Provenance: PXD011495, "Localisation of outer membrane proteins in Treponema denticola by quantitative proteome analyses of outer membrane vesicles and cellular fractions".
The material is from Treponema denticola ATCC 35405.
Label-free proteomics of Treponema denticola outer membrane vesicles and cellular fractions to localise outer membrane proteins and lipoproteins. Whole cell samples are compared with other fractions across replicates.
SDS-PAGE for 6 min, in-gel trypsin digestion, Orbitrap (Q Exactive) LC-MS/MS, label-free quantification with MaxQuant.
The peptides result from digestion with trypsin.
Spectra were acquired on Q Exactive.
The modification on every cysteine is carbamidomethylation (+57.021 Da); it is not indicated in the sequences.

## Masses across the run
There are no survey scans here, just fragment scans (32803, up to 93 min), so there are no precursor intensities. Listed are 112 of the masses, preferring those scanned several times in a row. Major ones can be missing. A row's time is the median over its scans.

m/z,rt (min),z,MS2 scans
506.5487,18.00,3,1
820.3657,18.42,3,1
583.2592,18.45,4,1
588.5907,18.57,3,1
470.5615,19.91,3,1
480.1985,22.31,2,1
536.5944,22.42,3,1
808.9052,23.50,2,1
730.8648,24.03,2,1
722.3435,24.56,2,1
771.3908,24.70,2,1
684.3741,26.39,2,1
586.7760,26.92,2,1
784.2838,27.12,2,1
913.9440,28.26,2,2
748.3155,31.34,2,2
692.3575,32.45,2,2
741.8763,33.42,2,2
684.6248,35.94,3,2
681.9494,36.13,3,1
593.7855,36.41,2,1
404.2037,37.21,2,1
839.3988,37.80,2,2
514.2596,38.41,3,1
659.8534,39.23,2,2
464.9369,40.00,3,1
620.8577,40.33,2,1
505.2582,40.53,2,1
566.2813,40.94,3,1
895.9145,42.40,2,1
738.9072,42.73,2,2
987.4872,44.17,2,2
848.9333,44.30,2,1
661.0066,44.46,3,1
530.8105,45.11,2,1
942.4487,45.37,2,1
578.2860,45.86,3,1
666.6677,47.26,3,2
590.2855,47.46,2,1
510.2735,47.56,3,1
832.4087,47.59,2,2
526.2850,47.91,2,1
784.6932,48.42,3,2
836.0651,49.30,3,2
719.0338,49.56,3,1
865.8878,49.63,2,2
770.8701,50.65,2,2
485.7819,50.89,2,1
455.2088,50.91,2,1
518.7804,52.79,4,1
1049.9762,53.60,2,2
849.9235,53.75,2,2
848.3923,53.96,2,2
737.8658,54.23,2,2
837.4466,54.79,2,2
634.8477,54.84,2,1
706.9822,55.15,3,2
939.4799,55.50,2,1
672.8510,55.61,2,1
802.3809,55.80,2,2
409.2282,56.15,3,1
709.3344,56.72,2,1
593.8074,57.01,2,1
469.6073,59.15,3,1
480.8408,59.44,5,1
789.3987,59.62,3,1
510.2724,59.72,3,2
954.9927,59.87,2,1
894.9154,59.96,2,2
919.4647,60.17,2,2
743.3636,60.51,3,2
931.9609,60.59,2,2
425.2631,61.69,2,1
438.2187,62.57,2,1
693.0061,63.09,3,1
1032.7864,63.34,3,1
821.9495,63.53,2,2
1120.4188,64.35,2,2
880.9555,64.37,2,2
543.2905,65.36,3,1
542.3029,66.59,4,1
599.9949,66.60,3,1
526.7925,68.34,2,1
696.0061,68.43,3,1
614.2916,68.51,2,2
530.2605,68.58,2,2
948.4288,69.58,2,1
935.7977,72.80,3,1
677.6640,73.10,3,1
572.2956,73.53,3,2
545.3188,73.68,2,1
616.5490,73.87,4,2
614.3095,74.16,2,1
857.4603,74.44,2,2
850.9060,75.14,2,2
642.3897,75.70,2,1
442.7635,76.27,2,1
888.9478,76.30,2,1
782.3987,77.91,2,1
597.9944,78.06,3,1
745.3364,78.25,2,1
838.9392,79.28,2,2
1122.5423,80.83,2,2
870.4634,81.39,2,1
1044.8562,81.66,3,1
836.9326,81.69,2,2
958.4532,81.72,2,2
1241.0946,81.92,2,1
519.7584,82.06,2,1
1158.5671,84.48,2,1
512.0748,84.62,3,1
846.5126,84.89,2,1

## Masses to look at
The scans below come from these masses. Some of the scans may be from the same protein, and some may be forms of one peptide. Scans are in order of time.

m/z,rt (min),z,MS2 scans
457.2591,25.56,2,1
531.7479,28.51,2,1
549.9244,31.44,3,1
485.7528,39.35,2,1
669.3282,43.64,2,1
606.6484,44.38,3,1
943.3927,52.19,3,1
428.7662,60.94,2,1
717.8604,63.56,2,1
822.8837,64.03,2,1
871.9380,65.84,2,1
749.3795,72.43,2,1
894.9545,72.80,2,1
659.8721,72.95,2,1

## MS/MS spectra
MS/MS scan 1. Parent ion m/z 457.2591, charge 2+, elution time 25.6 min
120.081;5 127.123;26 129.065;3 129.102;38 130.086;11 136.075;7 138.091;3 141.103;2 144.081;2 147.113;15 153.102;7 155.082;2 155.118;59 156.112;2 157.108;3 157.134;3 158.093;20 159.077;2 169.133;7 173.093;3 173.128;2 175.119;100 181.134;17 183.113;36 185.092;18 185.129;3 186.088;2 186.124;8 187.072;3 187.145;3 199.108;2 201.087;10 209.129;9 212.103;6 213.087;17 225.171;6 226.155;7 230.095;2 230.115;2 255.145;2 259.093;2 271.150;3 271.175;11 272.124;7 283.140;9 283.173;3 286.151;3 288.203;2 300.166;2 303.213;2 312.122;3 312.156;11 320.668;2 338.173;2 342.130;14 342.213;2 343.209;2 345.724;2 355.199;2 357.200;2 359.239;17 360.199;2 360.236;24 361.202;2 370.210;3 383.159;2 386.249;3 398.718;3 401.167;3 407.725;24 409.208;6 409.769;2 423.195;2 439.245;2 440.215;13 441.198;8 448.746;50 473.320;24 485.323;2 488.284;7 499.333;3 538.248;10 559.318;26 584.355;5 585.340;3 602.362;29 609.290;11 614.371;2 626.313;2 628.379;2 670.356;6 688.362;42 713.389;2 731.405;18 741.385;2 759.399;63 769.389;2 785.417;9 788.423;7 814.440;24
Candidate: no peptide assigned

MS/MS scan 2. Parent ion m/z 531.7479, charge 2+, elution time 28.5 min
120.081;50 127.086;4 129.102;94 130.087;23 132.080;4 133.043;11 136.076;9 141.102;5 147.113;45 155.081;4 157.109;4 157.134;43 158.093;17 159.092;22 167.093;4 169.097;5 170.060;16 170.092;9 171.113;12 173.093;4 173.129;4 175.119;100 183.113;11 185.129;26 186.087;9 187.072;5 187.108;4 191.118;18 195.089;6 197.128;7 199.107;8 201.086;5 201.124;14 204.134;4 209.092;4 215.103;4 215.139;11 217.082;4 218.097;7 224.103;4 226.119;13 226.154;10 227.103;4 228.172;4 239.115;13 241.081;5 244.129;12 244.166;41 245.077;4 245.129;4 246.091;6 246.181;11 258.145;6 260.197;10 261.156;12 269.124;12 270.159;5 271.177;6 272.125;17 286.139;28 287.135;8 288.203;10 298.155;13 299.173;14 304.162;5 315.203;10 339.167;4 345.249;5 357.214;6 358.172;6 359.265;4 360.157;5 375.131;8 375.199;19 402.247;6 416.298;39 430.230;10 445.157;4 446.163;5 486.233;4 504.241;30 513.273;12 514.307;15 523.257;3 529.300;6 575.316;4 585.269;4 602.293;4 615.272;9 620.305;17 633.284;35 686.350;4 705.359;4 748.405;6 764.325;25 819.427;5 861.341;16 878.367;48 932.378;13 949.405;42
Candidate: IANMEEAER
Est. probability: 99%
Other contenders: nothing close
Protein: Flagellar synthesis regulator FleN (fleN, Q73J90)
Peak identities: y1 (175.119), y2 (304.162), y3 (375.199), y4 (504.241), y5 (633.284), y6 (764.325), y7 (878.367), y8 (949.405), b2 (185.129), b3 (299.173), y1-18 (157.109), y1-17 (158.093), y2-17 (287.135), y3-17 (358.172), y4-18 (486.233), y5-18 (615.272), y7-17 (861.341), y8-17 (932.378), a2 (157.134), a3 (271.177), int NME (375.131)

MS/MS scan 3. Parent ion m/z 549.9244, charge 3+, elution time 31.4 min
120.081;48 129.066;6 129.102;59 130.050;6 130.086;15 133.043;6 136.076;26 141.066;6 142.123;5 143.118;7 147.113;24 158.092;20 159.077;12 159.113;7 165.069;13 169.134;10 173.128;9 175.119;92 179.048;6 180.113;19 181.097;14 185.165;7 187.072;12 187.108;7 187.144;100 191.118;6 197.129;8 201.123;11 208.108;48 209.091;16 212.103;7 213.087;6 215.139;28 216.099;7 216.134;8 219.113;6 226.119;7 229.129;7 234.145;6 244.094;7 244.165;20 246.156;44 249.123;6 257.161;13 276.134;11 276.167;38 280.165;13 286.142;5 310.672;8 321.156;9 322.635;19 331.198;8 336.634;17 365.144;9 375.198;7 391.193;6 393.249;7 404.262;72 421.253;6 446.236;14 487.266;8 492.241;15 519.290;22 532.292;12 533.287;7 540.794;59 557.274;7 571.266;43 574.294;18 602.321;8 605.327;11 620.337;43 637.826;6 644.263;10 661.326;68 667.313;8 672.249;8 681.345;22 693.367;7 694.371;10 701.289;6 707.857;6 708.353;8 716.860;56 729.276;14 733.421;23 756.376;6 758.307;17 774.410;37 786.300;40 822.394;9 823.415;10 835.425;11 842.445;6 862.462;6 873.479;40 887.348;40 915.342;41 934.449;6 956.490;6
Candidate: no peptide assigned
Several fragments fit a peptide of similar m/z: QPVLSQAEAR (2+, m/z 549.80): y1 (175.119), b2 (226.119), y2 (246.156), y3 (375.198), y4 (446.236), y5 (574.294), y6 (661.326), y7 (774.410), y8 (873.479)

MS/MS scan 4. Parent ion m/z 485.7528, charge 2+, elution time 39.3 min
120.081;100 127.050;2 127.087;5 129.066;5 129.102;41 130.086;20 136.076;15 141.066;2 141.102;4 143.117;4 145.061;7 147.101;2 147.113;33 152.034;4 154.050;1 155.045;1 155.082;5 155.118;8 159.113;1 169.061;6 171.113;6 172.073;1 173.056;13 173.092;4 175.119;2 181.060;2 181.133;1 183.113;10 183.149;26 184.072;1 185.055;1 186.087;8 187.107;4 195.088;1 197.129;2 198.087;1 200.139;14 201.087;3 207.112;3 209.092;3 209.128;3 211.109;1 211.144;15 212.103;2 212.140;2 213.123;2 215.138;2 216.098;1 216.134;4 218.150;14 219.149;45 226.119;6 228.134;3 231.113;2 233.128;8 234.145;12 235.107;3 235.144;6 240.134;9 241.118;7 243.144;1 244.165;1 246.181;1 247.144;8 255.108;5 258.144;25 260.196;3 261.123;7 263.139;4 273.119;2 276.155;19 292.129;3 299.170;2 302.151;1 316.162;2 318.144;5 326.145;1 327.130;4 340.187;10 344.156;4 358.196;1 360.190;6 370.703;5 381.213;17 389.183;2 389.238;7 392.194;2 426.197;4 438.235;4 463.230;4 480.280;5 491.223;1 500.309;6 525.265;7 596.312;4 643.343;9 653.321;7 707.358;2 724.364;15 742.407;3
Candidate: FVAGASGFSK
Est. probability: 99%
Other contenders: nothing close
Protein: Flagellar synthesis regulator FleN (fleN, Q73J90)
Peak identities: y1 (147.113), y2 (234.145), y3 (381.213), y4 (438.235), y5 (525.265), y5^2 (263.139), y7 (653.321), y8 (724.364), b2 (247.144), y1-18 (129.102), y1-17 (130.086), y2-18 (216.134), a2 (219.149), int GAS-18 (198.087), int GAS (216.098), int VAG (228.134), int GASG (273.119), int SGF (292.129), int VAGA (299.170), imm(F) (120.081)

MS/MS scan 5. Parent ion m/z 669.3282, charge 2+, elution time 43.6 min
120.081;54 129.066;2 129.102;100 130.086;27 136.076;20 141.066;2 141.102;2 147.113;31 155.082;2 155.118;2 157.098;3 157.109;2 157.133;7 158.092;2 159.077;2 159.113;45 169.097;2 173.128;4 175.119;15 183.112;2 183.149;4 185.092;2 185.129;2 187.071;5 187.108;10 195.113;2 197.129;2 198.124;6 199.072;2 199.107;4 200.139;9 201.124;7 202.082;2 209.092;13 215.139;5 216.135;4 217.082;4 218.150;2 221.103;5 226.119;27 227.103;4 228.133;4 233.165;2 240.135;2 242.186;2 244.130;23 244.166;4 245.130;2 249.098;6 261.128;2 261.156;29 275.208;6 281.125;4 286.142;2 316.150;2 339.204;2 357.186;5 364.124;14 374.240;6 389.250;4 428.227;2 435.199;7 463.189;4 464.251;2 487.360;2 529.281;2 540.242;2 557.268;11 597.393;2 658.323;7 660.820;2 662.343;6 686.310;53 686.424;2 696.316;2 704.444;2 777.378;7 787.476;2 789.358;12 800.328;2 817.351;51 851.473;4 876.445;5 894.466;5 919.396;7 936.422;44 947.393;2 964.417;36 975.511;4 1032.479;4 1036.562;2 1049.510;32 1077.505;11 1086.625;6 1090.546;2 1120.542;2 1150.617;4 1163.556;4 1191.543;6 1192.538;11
Candidate: RAEAEEMFLNK
Est. probability: 99%
Other contenders: nothing close
Protein: Uncharacterized protein (TDE_0304, Q73QY9)
Peak identities: y1 (147.113), y2 (261.156), y3 (374.240), b3 (357.186), b4 (428.227), b5 (557.268), b6 (686.310), b7 (817.351), b8 (964.417), b9 (1077.505), b10 (1191.543), y1-18 (129.102), y1-17 (130.086), y2-17 (244.130), b5-17 (540.242), b7-17 (800.328), b8-17 (947.393), a7 (789.358), a8 (936.422), a9 (1049.510), a10 (1163.556), parent-17^2 (660.820), imm(F) (120.081)

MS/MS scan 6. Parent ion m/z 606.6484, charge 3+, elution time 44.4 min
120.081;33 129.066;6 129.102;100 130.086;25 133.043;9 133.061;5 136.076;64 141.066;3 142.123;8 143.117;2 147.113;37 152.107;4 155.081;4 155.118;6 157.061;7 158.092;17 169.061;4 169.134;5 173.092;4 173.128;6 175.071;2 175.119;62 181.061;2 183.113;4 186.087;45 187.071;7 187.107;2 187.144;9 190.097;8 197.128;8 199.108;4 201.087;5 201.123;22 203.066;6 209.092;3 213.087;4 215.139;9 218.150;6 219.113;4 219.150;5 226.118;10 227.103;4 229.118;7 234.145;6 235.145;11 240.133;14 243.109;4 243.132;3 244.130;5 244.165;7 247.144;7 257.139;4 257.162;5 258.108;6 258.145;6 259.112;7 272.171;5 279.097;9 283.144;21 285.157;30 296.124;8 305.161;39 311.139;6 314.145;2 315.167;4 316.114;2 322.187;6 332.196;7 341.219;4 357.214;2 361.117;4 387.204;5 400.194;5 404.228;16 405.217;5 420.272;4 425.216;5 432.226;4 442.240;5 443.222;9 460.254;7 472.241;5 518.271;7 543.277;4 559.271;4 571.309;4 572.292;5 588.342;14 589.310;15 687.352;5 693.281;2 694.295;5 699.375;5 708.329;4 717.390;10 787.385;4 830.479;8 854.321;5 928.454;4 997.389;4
Candidate: SDIKDLDAEIEKQNAK via the M+1 peak
Est. probability: 99%
Other contenders: nothing close
Protein: Uncharacterized protein (TDE_1946, Q73LB9)
Peak identities: y1 (147.113), y2 (218.150), y3 (332.196), y4 (460.254), y5 (588.342), y6 (717.390), y7 (830.479), y12^2 (687.352), b2 (203.066), b5 (559.271), b7 (787.385), y1-18 (129.102), y1-17 (130.086), y2-17 (201.123), y3-17 (315.167), y4-18 (442.240), y4-17 (443.222), y6-18 (699.375), a2 (175.071)

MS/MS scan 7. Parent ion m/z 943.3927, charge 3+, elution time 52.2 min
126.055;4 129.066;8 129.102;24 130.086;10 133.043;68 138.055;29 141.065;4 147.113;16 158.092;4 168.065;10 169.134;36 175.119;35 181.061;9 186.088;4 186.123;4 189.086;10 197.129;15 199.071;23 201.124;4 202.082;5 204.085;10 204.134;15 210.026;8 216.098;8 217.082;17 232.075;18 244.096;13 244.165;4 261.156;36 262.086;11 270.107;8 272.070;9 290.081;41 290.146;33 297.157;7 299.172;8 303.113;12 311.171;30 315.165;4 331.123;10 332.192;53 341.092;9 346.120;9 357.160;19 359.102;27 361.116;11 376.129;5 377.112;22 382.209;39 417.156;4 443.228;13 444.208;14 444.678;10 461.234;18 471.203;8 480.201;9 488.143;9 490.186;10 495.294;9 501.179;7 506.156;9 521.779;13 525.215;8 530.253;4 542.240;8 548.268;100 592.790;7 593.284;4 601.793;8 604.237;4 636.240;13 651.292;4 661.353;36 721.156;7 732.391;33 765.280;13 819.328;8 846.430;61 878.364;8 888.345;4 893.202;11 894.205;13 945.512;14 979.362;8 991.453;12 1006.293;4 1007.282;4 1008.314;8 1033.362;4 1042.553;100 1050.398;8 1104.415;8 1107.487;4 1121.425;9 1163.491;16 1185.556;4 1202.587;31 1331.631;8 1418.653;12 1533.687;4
Candidate: ISNECTNCAACESECPVNAISEAGGK
Est. probability: 99%
Other contenders: nothing close
Protein: Ferredoxin, 2(4Fe-4S) (TDE_1736, Q73LX6)
Peak identities: y1 (147.113), y2 (204.134), y3 (261.156), y4 (332.192), y5 (461.234), y6 (548.268), y7 (661.353), y8 (732.391), y9 (846.430), y10 (945.512), y11 (1042.553), y11^2 (521.779), y12 (1202.587), y12^2 (601.793), y13 (1331.631), y14 (1418.653), b2 (201.124), b3 (315.165), b4 (444.208), b5 (604.237), b7 (819.328), b8 (979.362), b9 (1050.398), b10 (1121.425), y1-18 (129.102), y1-17 (130.086), y2-18 (186.123), y5-18 (443.228), y6-18 (530.253), y12-17 (1185.556), y12-18^2 (592.790), y12-17^2 (593.284), b3-18 (297.157), b9-17 (1033.362), b10-17 (1104.415), int AG (129.066), int NA-28 (158.092), int PV-28 (169.134), int NA (186.088), int ES-28 (189.086), int PV (197.129), int ES-18 (199.071), int SN (202.082), int TN (216.098), int ES (217.082), int CA (232.075), int CT (262.086), int EC-18 (272.070), int EC (290.081), int NAI (299.172), int CAA (303.113), int PVN (311.171), int SNE (331.123), int NCA (346.120), int CPV (357.160), int CES-18 (359.102), int ACE (361.116), int CTN (376.129), int CES (377.112), int PVNA (382.209), int NCAA (417.156), int CPVN (471.203), int PVNAI (495.294), int CESE (506.156), imm(C(cam)) (133.043)

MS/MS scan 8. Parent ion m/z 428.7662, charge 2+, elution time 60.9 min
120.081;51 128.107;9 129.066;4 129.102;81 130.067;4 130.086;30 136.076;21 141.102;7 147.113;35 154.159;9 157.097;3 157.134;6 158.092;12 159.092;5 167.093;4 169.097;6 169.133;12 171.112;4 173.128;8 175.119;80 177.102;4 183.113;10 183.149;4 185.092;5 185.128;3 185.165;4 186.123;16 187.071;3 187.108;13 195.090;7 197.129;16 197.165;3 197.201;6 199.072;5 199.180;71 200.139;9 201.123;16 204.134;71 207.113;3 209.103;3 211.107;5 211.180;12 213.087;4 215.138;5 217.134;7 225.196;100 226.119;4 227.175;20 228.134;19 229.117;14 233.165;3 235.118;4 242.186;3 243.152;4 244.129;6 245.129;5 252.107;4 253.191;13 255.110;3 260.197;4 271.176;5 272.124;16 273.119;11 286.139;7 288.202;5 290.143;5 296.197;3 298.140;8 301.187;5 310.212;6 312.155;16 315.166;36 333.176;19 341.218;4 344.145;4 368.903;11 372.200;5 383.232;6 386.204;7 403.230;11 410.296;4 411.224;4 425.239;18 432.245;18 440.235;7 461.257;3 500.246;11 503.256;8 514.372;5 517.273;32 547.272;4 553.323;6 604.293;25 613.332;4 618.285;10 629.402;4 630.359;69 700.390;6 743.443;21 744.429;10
Candidate: LLLNLDR
Est. probability: 95%
Other contenders: nothing close
Protein: PIN domain protein (TDE_0197, Q73R94)
Peak identities: y1 (175.119), y2 (290.143), y3 (403.230), y4 (517.273), y5 (630.359), y6 (743.443), b2 (227.175), y1-17 (158.092), y2-17 (273.119), y3-17 (386.204), y4-17 (500.246), y5-17 (613.332), a2 (199.180), int LLN (341.218)

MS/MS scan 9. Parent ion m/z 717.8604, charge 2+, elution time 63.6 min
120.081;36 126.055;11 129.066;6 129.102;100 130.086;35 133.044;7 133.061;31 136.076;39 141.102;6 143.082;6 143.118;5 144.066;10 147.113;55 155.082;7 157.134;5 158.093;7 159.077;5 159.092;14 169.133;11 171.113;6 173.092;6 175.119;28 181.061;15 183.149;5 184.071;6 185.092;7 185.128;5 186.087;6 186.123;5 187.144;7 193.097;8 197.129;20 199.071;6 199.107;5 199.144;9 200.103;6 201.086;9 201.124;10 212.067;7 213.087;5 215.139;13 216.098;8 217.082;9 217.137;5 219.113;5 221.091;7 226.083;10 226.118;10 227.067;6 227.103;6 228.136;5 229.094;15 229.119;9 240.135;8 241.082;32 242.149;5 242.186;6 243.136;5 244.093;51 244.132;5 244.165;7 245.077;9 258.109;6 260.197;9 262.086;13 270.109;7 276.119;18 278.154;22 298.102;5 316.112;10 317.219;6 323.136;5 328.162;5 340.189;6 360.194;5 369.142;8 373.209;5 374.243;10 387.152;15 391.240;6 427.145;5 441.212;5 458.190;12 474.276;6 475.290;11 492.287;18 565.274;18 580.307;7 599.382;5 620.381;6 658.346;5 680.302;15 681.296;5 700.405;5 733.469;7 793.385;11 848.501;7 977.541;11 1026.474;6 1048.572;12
Candidate: [Acetyl]-TDQAEDLKTLMK
Est. probability: 99%
Other contenders: nothing close
Protein: Flagellar synthesis regulator FleN (fleN, Q73J90)
Peak identities: y1 (147.113), y2 (278.154), y3 (391.240), y4 (492.287), y5 (620.381), y6 (733.469), y7 (848.501), y8 (977.541), y9 (1048.572), b1 (144.066), b3 (387.152), b4 (458.190), y1-18 (129.102), y1-17 (130.086), y4-18 (474.276), y10-17^2 (580.307), b2-18 (241.082), b3-18 (369.142), b9-18 (1026.474)

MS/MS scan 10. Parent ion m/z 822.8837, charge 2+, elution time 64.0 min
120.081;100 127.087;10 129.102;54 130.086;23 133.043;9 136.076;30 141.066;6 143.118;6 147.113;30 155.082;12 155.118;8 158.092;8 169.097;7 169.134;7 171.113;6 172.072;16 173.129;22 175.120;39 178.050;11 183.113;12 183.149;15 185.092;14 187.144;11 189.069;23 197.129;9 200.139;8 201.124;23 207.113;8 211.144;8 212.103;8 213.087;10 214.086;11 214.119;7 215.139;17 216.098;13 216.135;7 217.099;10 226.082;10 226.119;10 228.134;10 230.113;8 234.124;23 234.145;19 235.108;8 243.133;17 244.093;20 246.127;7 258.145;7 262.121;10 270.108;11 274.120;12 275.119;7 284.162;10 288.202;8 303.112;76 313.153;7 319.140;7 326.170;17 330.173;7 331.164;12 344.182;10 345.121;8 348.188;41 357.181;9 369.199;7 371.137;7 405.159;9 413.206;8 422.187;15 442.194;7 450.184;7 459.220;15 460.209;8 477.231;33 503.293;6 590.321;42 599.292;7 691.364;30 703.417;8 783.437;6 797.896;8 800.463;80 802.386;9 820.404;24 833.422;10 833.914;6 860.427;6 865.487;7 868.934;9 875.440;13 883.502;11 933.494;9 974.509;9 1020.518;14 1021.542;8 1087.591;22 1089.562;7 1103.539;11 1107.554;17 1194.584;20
Candidate: MGNFSSSIETLENSK via the M+1 peak
Est. probability: 99%
Other contenders: nothing close
Protein: Uncharacterized protein (TDE_1946, Q73LB9)
Peak identities: y1 (147.113), y2 (234.145), y3 (348.188), y4 (477.231), y5 (590.321), y6 (691.364), y7 (820.404), y8 (933.494), y9 (1020.518), y10 (1107.554), y11 (1194.584), b2 (189.069), b3 (303.112), b4 (450.184), y1-18 (129.102), y1-17 (130.086), y2-18 (216.135), y3-17 (331.164), y4-18 (459.220), y4-17 (460.209), a3 (275.119), a4 (422.187), int GNF (319.140), int IET-18 (326.170), int IET (344.182), imm(F) (120.081)

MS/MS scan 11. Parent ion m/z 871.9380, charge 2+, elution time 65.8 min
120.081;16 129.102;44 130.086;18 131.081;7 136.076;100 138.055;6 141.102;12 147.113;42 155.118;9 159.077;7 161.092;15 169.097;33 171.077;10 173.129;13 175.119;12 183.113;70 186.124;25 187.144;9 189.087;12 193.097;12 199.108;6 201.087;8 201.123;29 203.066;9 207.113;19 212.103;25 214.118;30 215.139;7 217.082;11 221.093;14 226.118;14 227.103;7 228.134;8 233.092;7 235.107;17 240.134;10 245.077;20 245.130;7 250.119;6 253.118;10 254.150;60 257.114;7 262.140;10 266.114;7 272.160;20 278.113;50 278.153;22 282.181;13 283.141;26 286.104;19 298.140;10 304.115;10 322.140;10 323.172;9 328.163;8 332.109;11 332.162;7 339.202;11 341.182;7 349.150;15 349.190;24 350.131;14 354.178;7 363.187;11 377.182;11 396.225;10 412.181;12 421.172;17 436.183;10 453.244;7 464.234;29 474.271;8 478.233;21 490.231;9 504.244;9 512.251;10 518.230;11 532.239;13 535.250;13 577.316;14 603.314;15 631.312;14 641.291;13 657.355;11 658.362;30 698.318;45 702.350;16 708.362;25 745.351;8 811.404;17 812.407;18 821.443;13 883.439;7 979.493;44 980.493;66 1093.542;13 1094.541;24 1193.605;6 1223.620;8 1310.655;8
Candidate: ISAYNVNPAIGYEAMK via the M+2 peak
Est. probability: 99%
Other contenders: nothing close
Protein: Uncharacterized protein (TDE_0304, Q73QY9)
Peak identities: y1 (147.113), y2 (278.153), y3 (349.190), y4 (478.233), y5 (641.291), y6 (698.318), y7 (811.404), y9 (979.493), y10 (1093.542), b2 (201.123), b3 (272.160), y1-18 (129.102), y1-17 (130.086), y3-17 (332.162), b2-18 (183.113), b3-18 (254.150), b5-17 (532.239), b6-17 (631.312), b7-17 (745.351), a2 (173.129), int PAI (282.181), int NPA (283.141), int SAY (322.140), int NVN (328.163), int PAIG (339.202), int AYN (349.150), int YNV (377.182), int NPAI (396.225), int GYEA (421.172), int SAYN (436.183), imm(Y) (136.076), y7 isotope (812.407), y9 isotope (980.493), y10 isotope (1094.541)

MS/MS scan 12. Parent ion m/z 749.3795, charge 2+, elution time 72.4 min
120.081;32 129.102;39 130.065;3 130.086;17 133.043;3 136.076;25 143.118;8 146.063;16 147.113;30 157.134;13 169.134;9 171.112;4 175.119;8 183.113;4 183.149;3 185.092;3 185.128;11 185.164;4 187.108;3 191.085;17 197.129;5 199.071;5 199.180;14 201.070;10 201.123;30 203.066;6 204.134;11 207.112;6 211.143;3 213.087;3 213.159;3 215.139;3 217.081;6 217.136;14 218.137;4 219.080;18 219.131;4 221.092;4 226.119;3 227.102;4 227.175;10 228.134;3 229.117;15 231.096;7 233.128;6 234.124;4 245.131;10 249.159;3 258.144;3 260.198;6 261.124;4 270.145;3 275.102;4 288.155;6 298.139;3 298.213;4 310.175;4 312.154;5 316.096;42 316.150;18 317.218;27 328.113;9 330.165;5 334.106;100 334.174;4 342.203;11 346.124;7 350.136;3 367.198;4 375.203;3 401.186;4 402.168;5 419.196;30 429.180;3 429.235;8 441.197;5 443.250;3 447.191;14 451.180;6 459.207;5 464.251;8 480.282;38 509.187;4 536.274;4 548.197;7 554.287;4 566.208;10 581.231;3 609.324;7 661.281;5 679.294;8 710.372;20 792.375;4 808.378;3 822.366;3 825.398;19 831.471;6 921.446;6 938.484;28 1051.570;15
Candidate: MSDIIIDTEYGIK
Est. probability: 99%
Other contenders: nothing close
Protein: Flagellar synthesis regulator FleN (fleN, Q73J90)
Peak identities: y1 (147.113), y2 (260.198), y3 (317.218), y4 (480.282), y5 (609.324), y6 (710.372), y7 (825.398), y8 (938.484), y9 (1051.570), b2 (219.080), b3 (334.106), b4 (447.191), y1-18 (129.102), y1-17 (130.086), y7-17 (808.378), b2-18 (201.070), b3-18 (316.096), b4-18 (429.180), a2 (191.085), a4 (419.196), int GI-28 (143.118), int GI (171.112), int DT-18 (199.071), int II-28 (199.180), int DI-28 (201.123), int SD (203.066), int TE-18 (213.087), int DT (217.081), int YG (221.092), int II (227.175), int DI (229.117), int TE (231.096), int SDI-18 (298.139), int IDT-18 (312.154), int SDI (316.150), int DTE-18 (328.113), int IDT (330.165), int YGI (334.174), int DII (342.203), int DTE (346.124), int EYG (350.136), int SDII (429.235), int IIDT (443.250), int TEYG (451.180), int IDTE (459.207), int DTEY (509.187), imm(Y) (136.076)

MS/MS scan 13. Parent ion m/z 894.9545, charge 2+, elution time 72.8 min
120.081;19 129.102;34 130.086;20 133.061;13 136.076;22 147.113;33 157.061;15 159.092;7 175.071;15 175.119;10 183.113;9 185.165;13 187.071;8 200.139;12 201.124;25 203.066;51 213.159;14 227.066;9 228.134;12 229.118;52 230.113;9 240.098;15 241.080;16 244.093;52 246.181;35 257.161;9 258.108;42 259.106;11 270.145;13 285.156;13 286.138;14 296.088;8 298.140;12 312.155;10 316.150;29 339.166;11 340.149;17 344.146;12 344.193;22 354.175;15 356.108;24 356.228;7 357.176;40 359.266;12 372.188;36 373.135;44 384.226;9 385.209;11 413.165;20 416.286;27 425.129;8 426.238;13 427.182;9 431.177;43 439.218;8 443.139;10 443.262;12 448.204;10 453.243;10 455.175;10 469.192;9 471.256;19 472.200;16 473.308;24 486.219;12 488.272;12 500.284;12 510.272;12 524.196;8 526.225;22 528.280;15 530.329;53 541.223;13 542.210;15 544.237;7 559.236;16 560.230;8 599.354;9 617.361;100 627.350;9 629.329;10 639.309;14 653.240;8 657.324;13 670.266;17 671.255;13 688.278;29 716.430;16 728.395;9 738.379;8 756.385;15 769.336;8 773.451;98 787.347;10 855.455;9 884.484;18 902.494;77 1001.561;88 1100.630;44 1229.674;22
Candidate: SDLDQEVVEGVSGGGLVK via the M+1 peak
Est. probability: 99%
Other contenders: nothing close
Protein: Nucleoid-associated protein TDE_1548 (TDE_1548, Q73MG0)
Peak identities: y1 (147.113), y2 (246.181), y3 (359.266), y4 (416.286), y5 (473.308), y6 (530.329), y7 (617.361), y8 (716.430), y9 (773.451), y10 (902.494), y11 (1001.561), y12 (1100.630), y13 (1229.674), b2 (203.066), b3 (316.150), b4 (431.177), b5 (559.236), b6 (688.278), b7 (787.347), y1-18 (129.102), y1-17 (130.086), y7-18 (599.354), y10-18 (884.484), b3-18 (298.140), b4-18 (413.165), b5-18 (541.223), b5-17 (542.210), b6-18 (670.266), b6-17 (671.255), b7-18 (769.336), a2 (175.071), int LV-28 (185.165), int EG (187.071), int DL-28 (201.124), int LV (213.159), int GGL (228.134), int DL (229.118), int QE-28 (230.113), int QE-18 (240.098), int DQ (244.093), int QE (258.108), int GGGL (285.156), int VEG (286.138), int DLD (344.146), int LDQ (357.176), int DQE (373.135), int VVEG (385.209), int DLDQ (472.200), int LDQE (486.219)

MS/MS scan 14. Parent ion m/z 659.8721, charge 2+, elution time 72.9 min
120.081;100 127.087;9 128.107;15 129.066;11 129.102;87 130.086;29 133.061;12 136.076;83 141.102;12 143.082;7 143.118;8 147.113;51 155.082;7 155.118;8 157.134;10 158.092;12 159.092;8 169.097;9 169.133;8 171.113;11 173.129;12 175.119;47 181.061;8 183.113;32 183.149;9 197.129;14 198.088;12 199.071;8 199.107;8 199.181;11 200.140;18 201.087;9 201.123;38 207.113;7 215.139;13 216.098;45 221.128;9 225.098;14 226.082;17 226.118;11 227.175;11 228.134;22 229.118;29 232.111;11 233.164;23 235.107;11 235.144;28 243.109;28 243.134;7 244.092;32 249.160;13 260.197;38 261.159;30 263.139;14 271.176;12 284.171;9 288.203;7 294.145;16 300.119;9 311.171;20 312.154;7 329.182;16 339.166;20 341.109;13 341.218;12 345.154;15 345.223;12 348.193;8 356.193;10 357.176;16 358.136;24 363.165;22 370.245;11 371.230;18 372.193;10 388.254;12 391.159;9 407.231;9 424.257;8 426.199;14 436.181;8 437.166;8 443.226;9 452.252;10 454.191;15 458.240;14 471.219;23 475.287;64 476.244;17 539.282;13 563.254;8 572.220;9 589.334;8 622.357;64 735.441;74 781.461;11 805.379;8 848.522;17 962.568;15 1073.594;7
Candidate: LDQNILFSQIK
Est. probability: 99%
Other contenders: nothing close
Protein: Uncharacterized protein (TDE_0304, Q73QY9)
Peak identities: y1 (147.113), y2 (260.197), y3 (388.254), y4 (475.287), y5 (622.357), y6 (735.441), y7 (848.522), y8 (962.568), b2 (229.118), b3 (357.176), b4 (471.219), y1-18 (129.102), y1-17 (130.086), y3-18 (370.245), y3-17 (371.230), y9-17 (1073.594), b3-18 (339.166), b4-17 (454.191), a2 (201.123), a3 (329.182), a4 (443.226), int NIL (341.218), int FSQ-18 (345.154), int LFS (348.193), int QNI (356.193), int DQN (358.136), int FSQ (363.165), imm(F) (120.081)

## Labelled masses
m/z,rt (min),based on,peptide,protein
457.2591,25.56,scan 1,unassigned,-
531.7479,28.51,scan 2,IANMEEAER,fleN
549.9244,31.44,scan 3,unassigned,-
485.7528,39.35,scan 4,FVAGASGFSK,fleN
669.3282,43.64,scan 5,RAEAEEMFLNK,Uncharacterized protein (Q73QY9)
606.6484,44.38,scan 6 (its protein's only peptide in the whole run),SDIKDLDAEIEKQNAK via the M+1 peak,Uncharacterized protein (Q73LB9) (rests on one peptide)
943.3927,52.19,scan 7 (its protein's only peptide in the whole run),ISNECTNCAACESECPVNAISEAGGK,"Ferredoxin, 2(4Fe-4S) (Q73LX6) (rests on one peptide)"
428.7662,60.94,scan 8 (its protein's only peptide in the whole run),LLLNLDR,PIN domain protein (Q73R94) (rests on one peptide)
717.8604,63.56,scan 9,[Acetyl]-TDQAEDLKTLMK,fleN
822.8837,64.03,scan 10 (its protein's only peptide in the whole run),MGNFSSSIETLENSK via the M+1 peak,Uncharacterized protein (Q73LB9) (rests on one peptide)
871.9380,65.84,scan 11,ISAYNVNPAIGYEAMK via the M+2 peak,Uncharacterized protein (Q73QY9)
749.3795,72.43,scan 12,MSDIIIDTEYGIK,fleN
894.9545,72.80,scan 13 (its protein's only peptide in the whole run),SDLDQEVVEGVSGGGLVK via the M+1 peak,Nucleoid-associated protein TDE_1548 (Q73MG0) (rests on one peptide)
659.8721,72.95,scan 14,LDQNILFSQIK,Uncharacterized protein (Q73QY9)

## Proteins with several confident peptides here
- Scans 2, 4, 9 and 12: 4 peptides of Flagellar synthesis regulator FleN (fleN, Q73J90). These scans cover residues 2-13 and 98-129 of its 295 residues.
- Scans 5, 11 and 14: 3 peptides of Uncharacterized protein (TDE_0304, Q73QY9). These scans cover residues 165-180, 191-201 and 484-494 of its 509 residues.
- Scans 6 and 10: 2 peptides of Uncharacterized protein (TDE_1946, Q73LB9). These scans cover residues 77-91 and 315-330 of its 344 residues.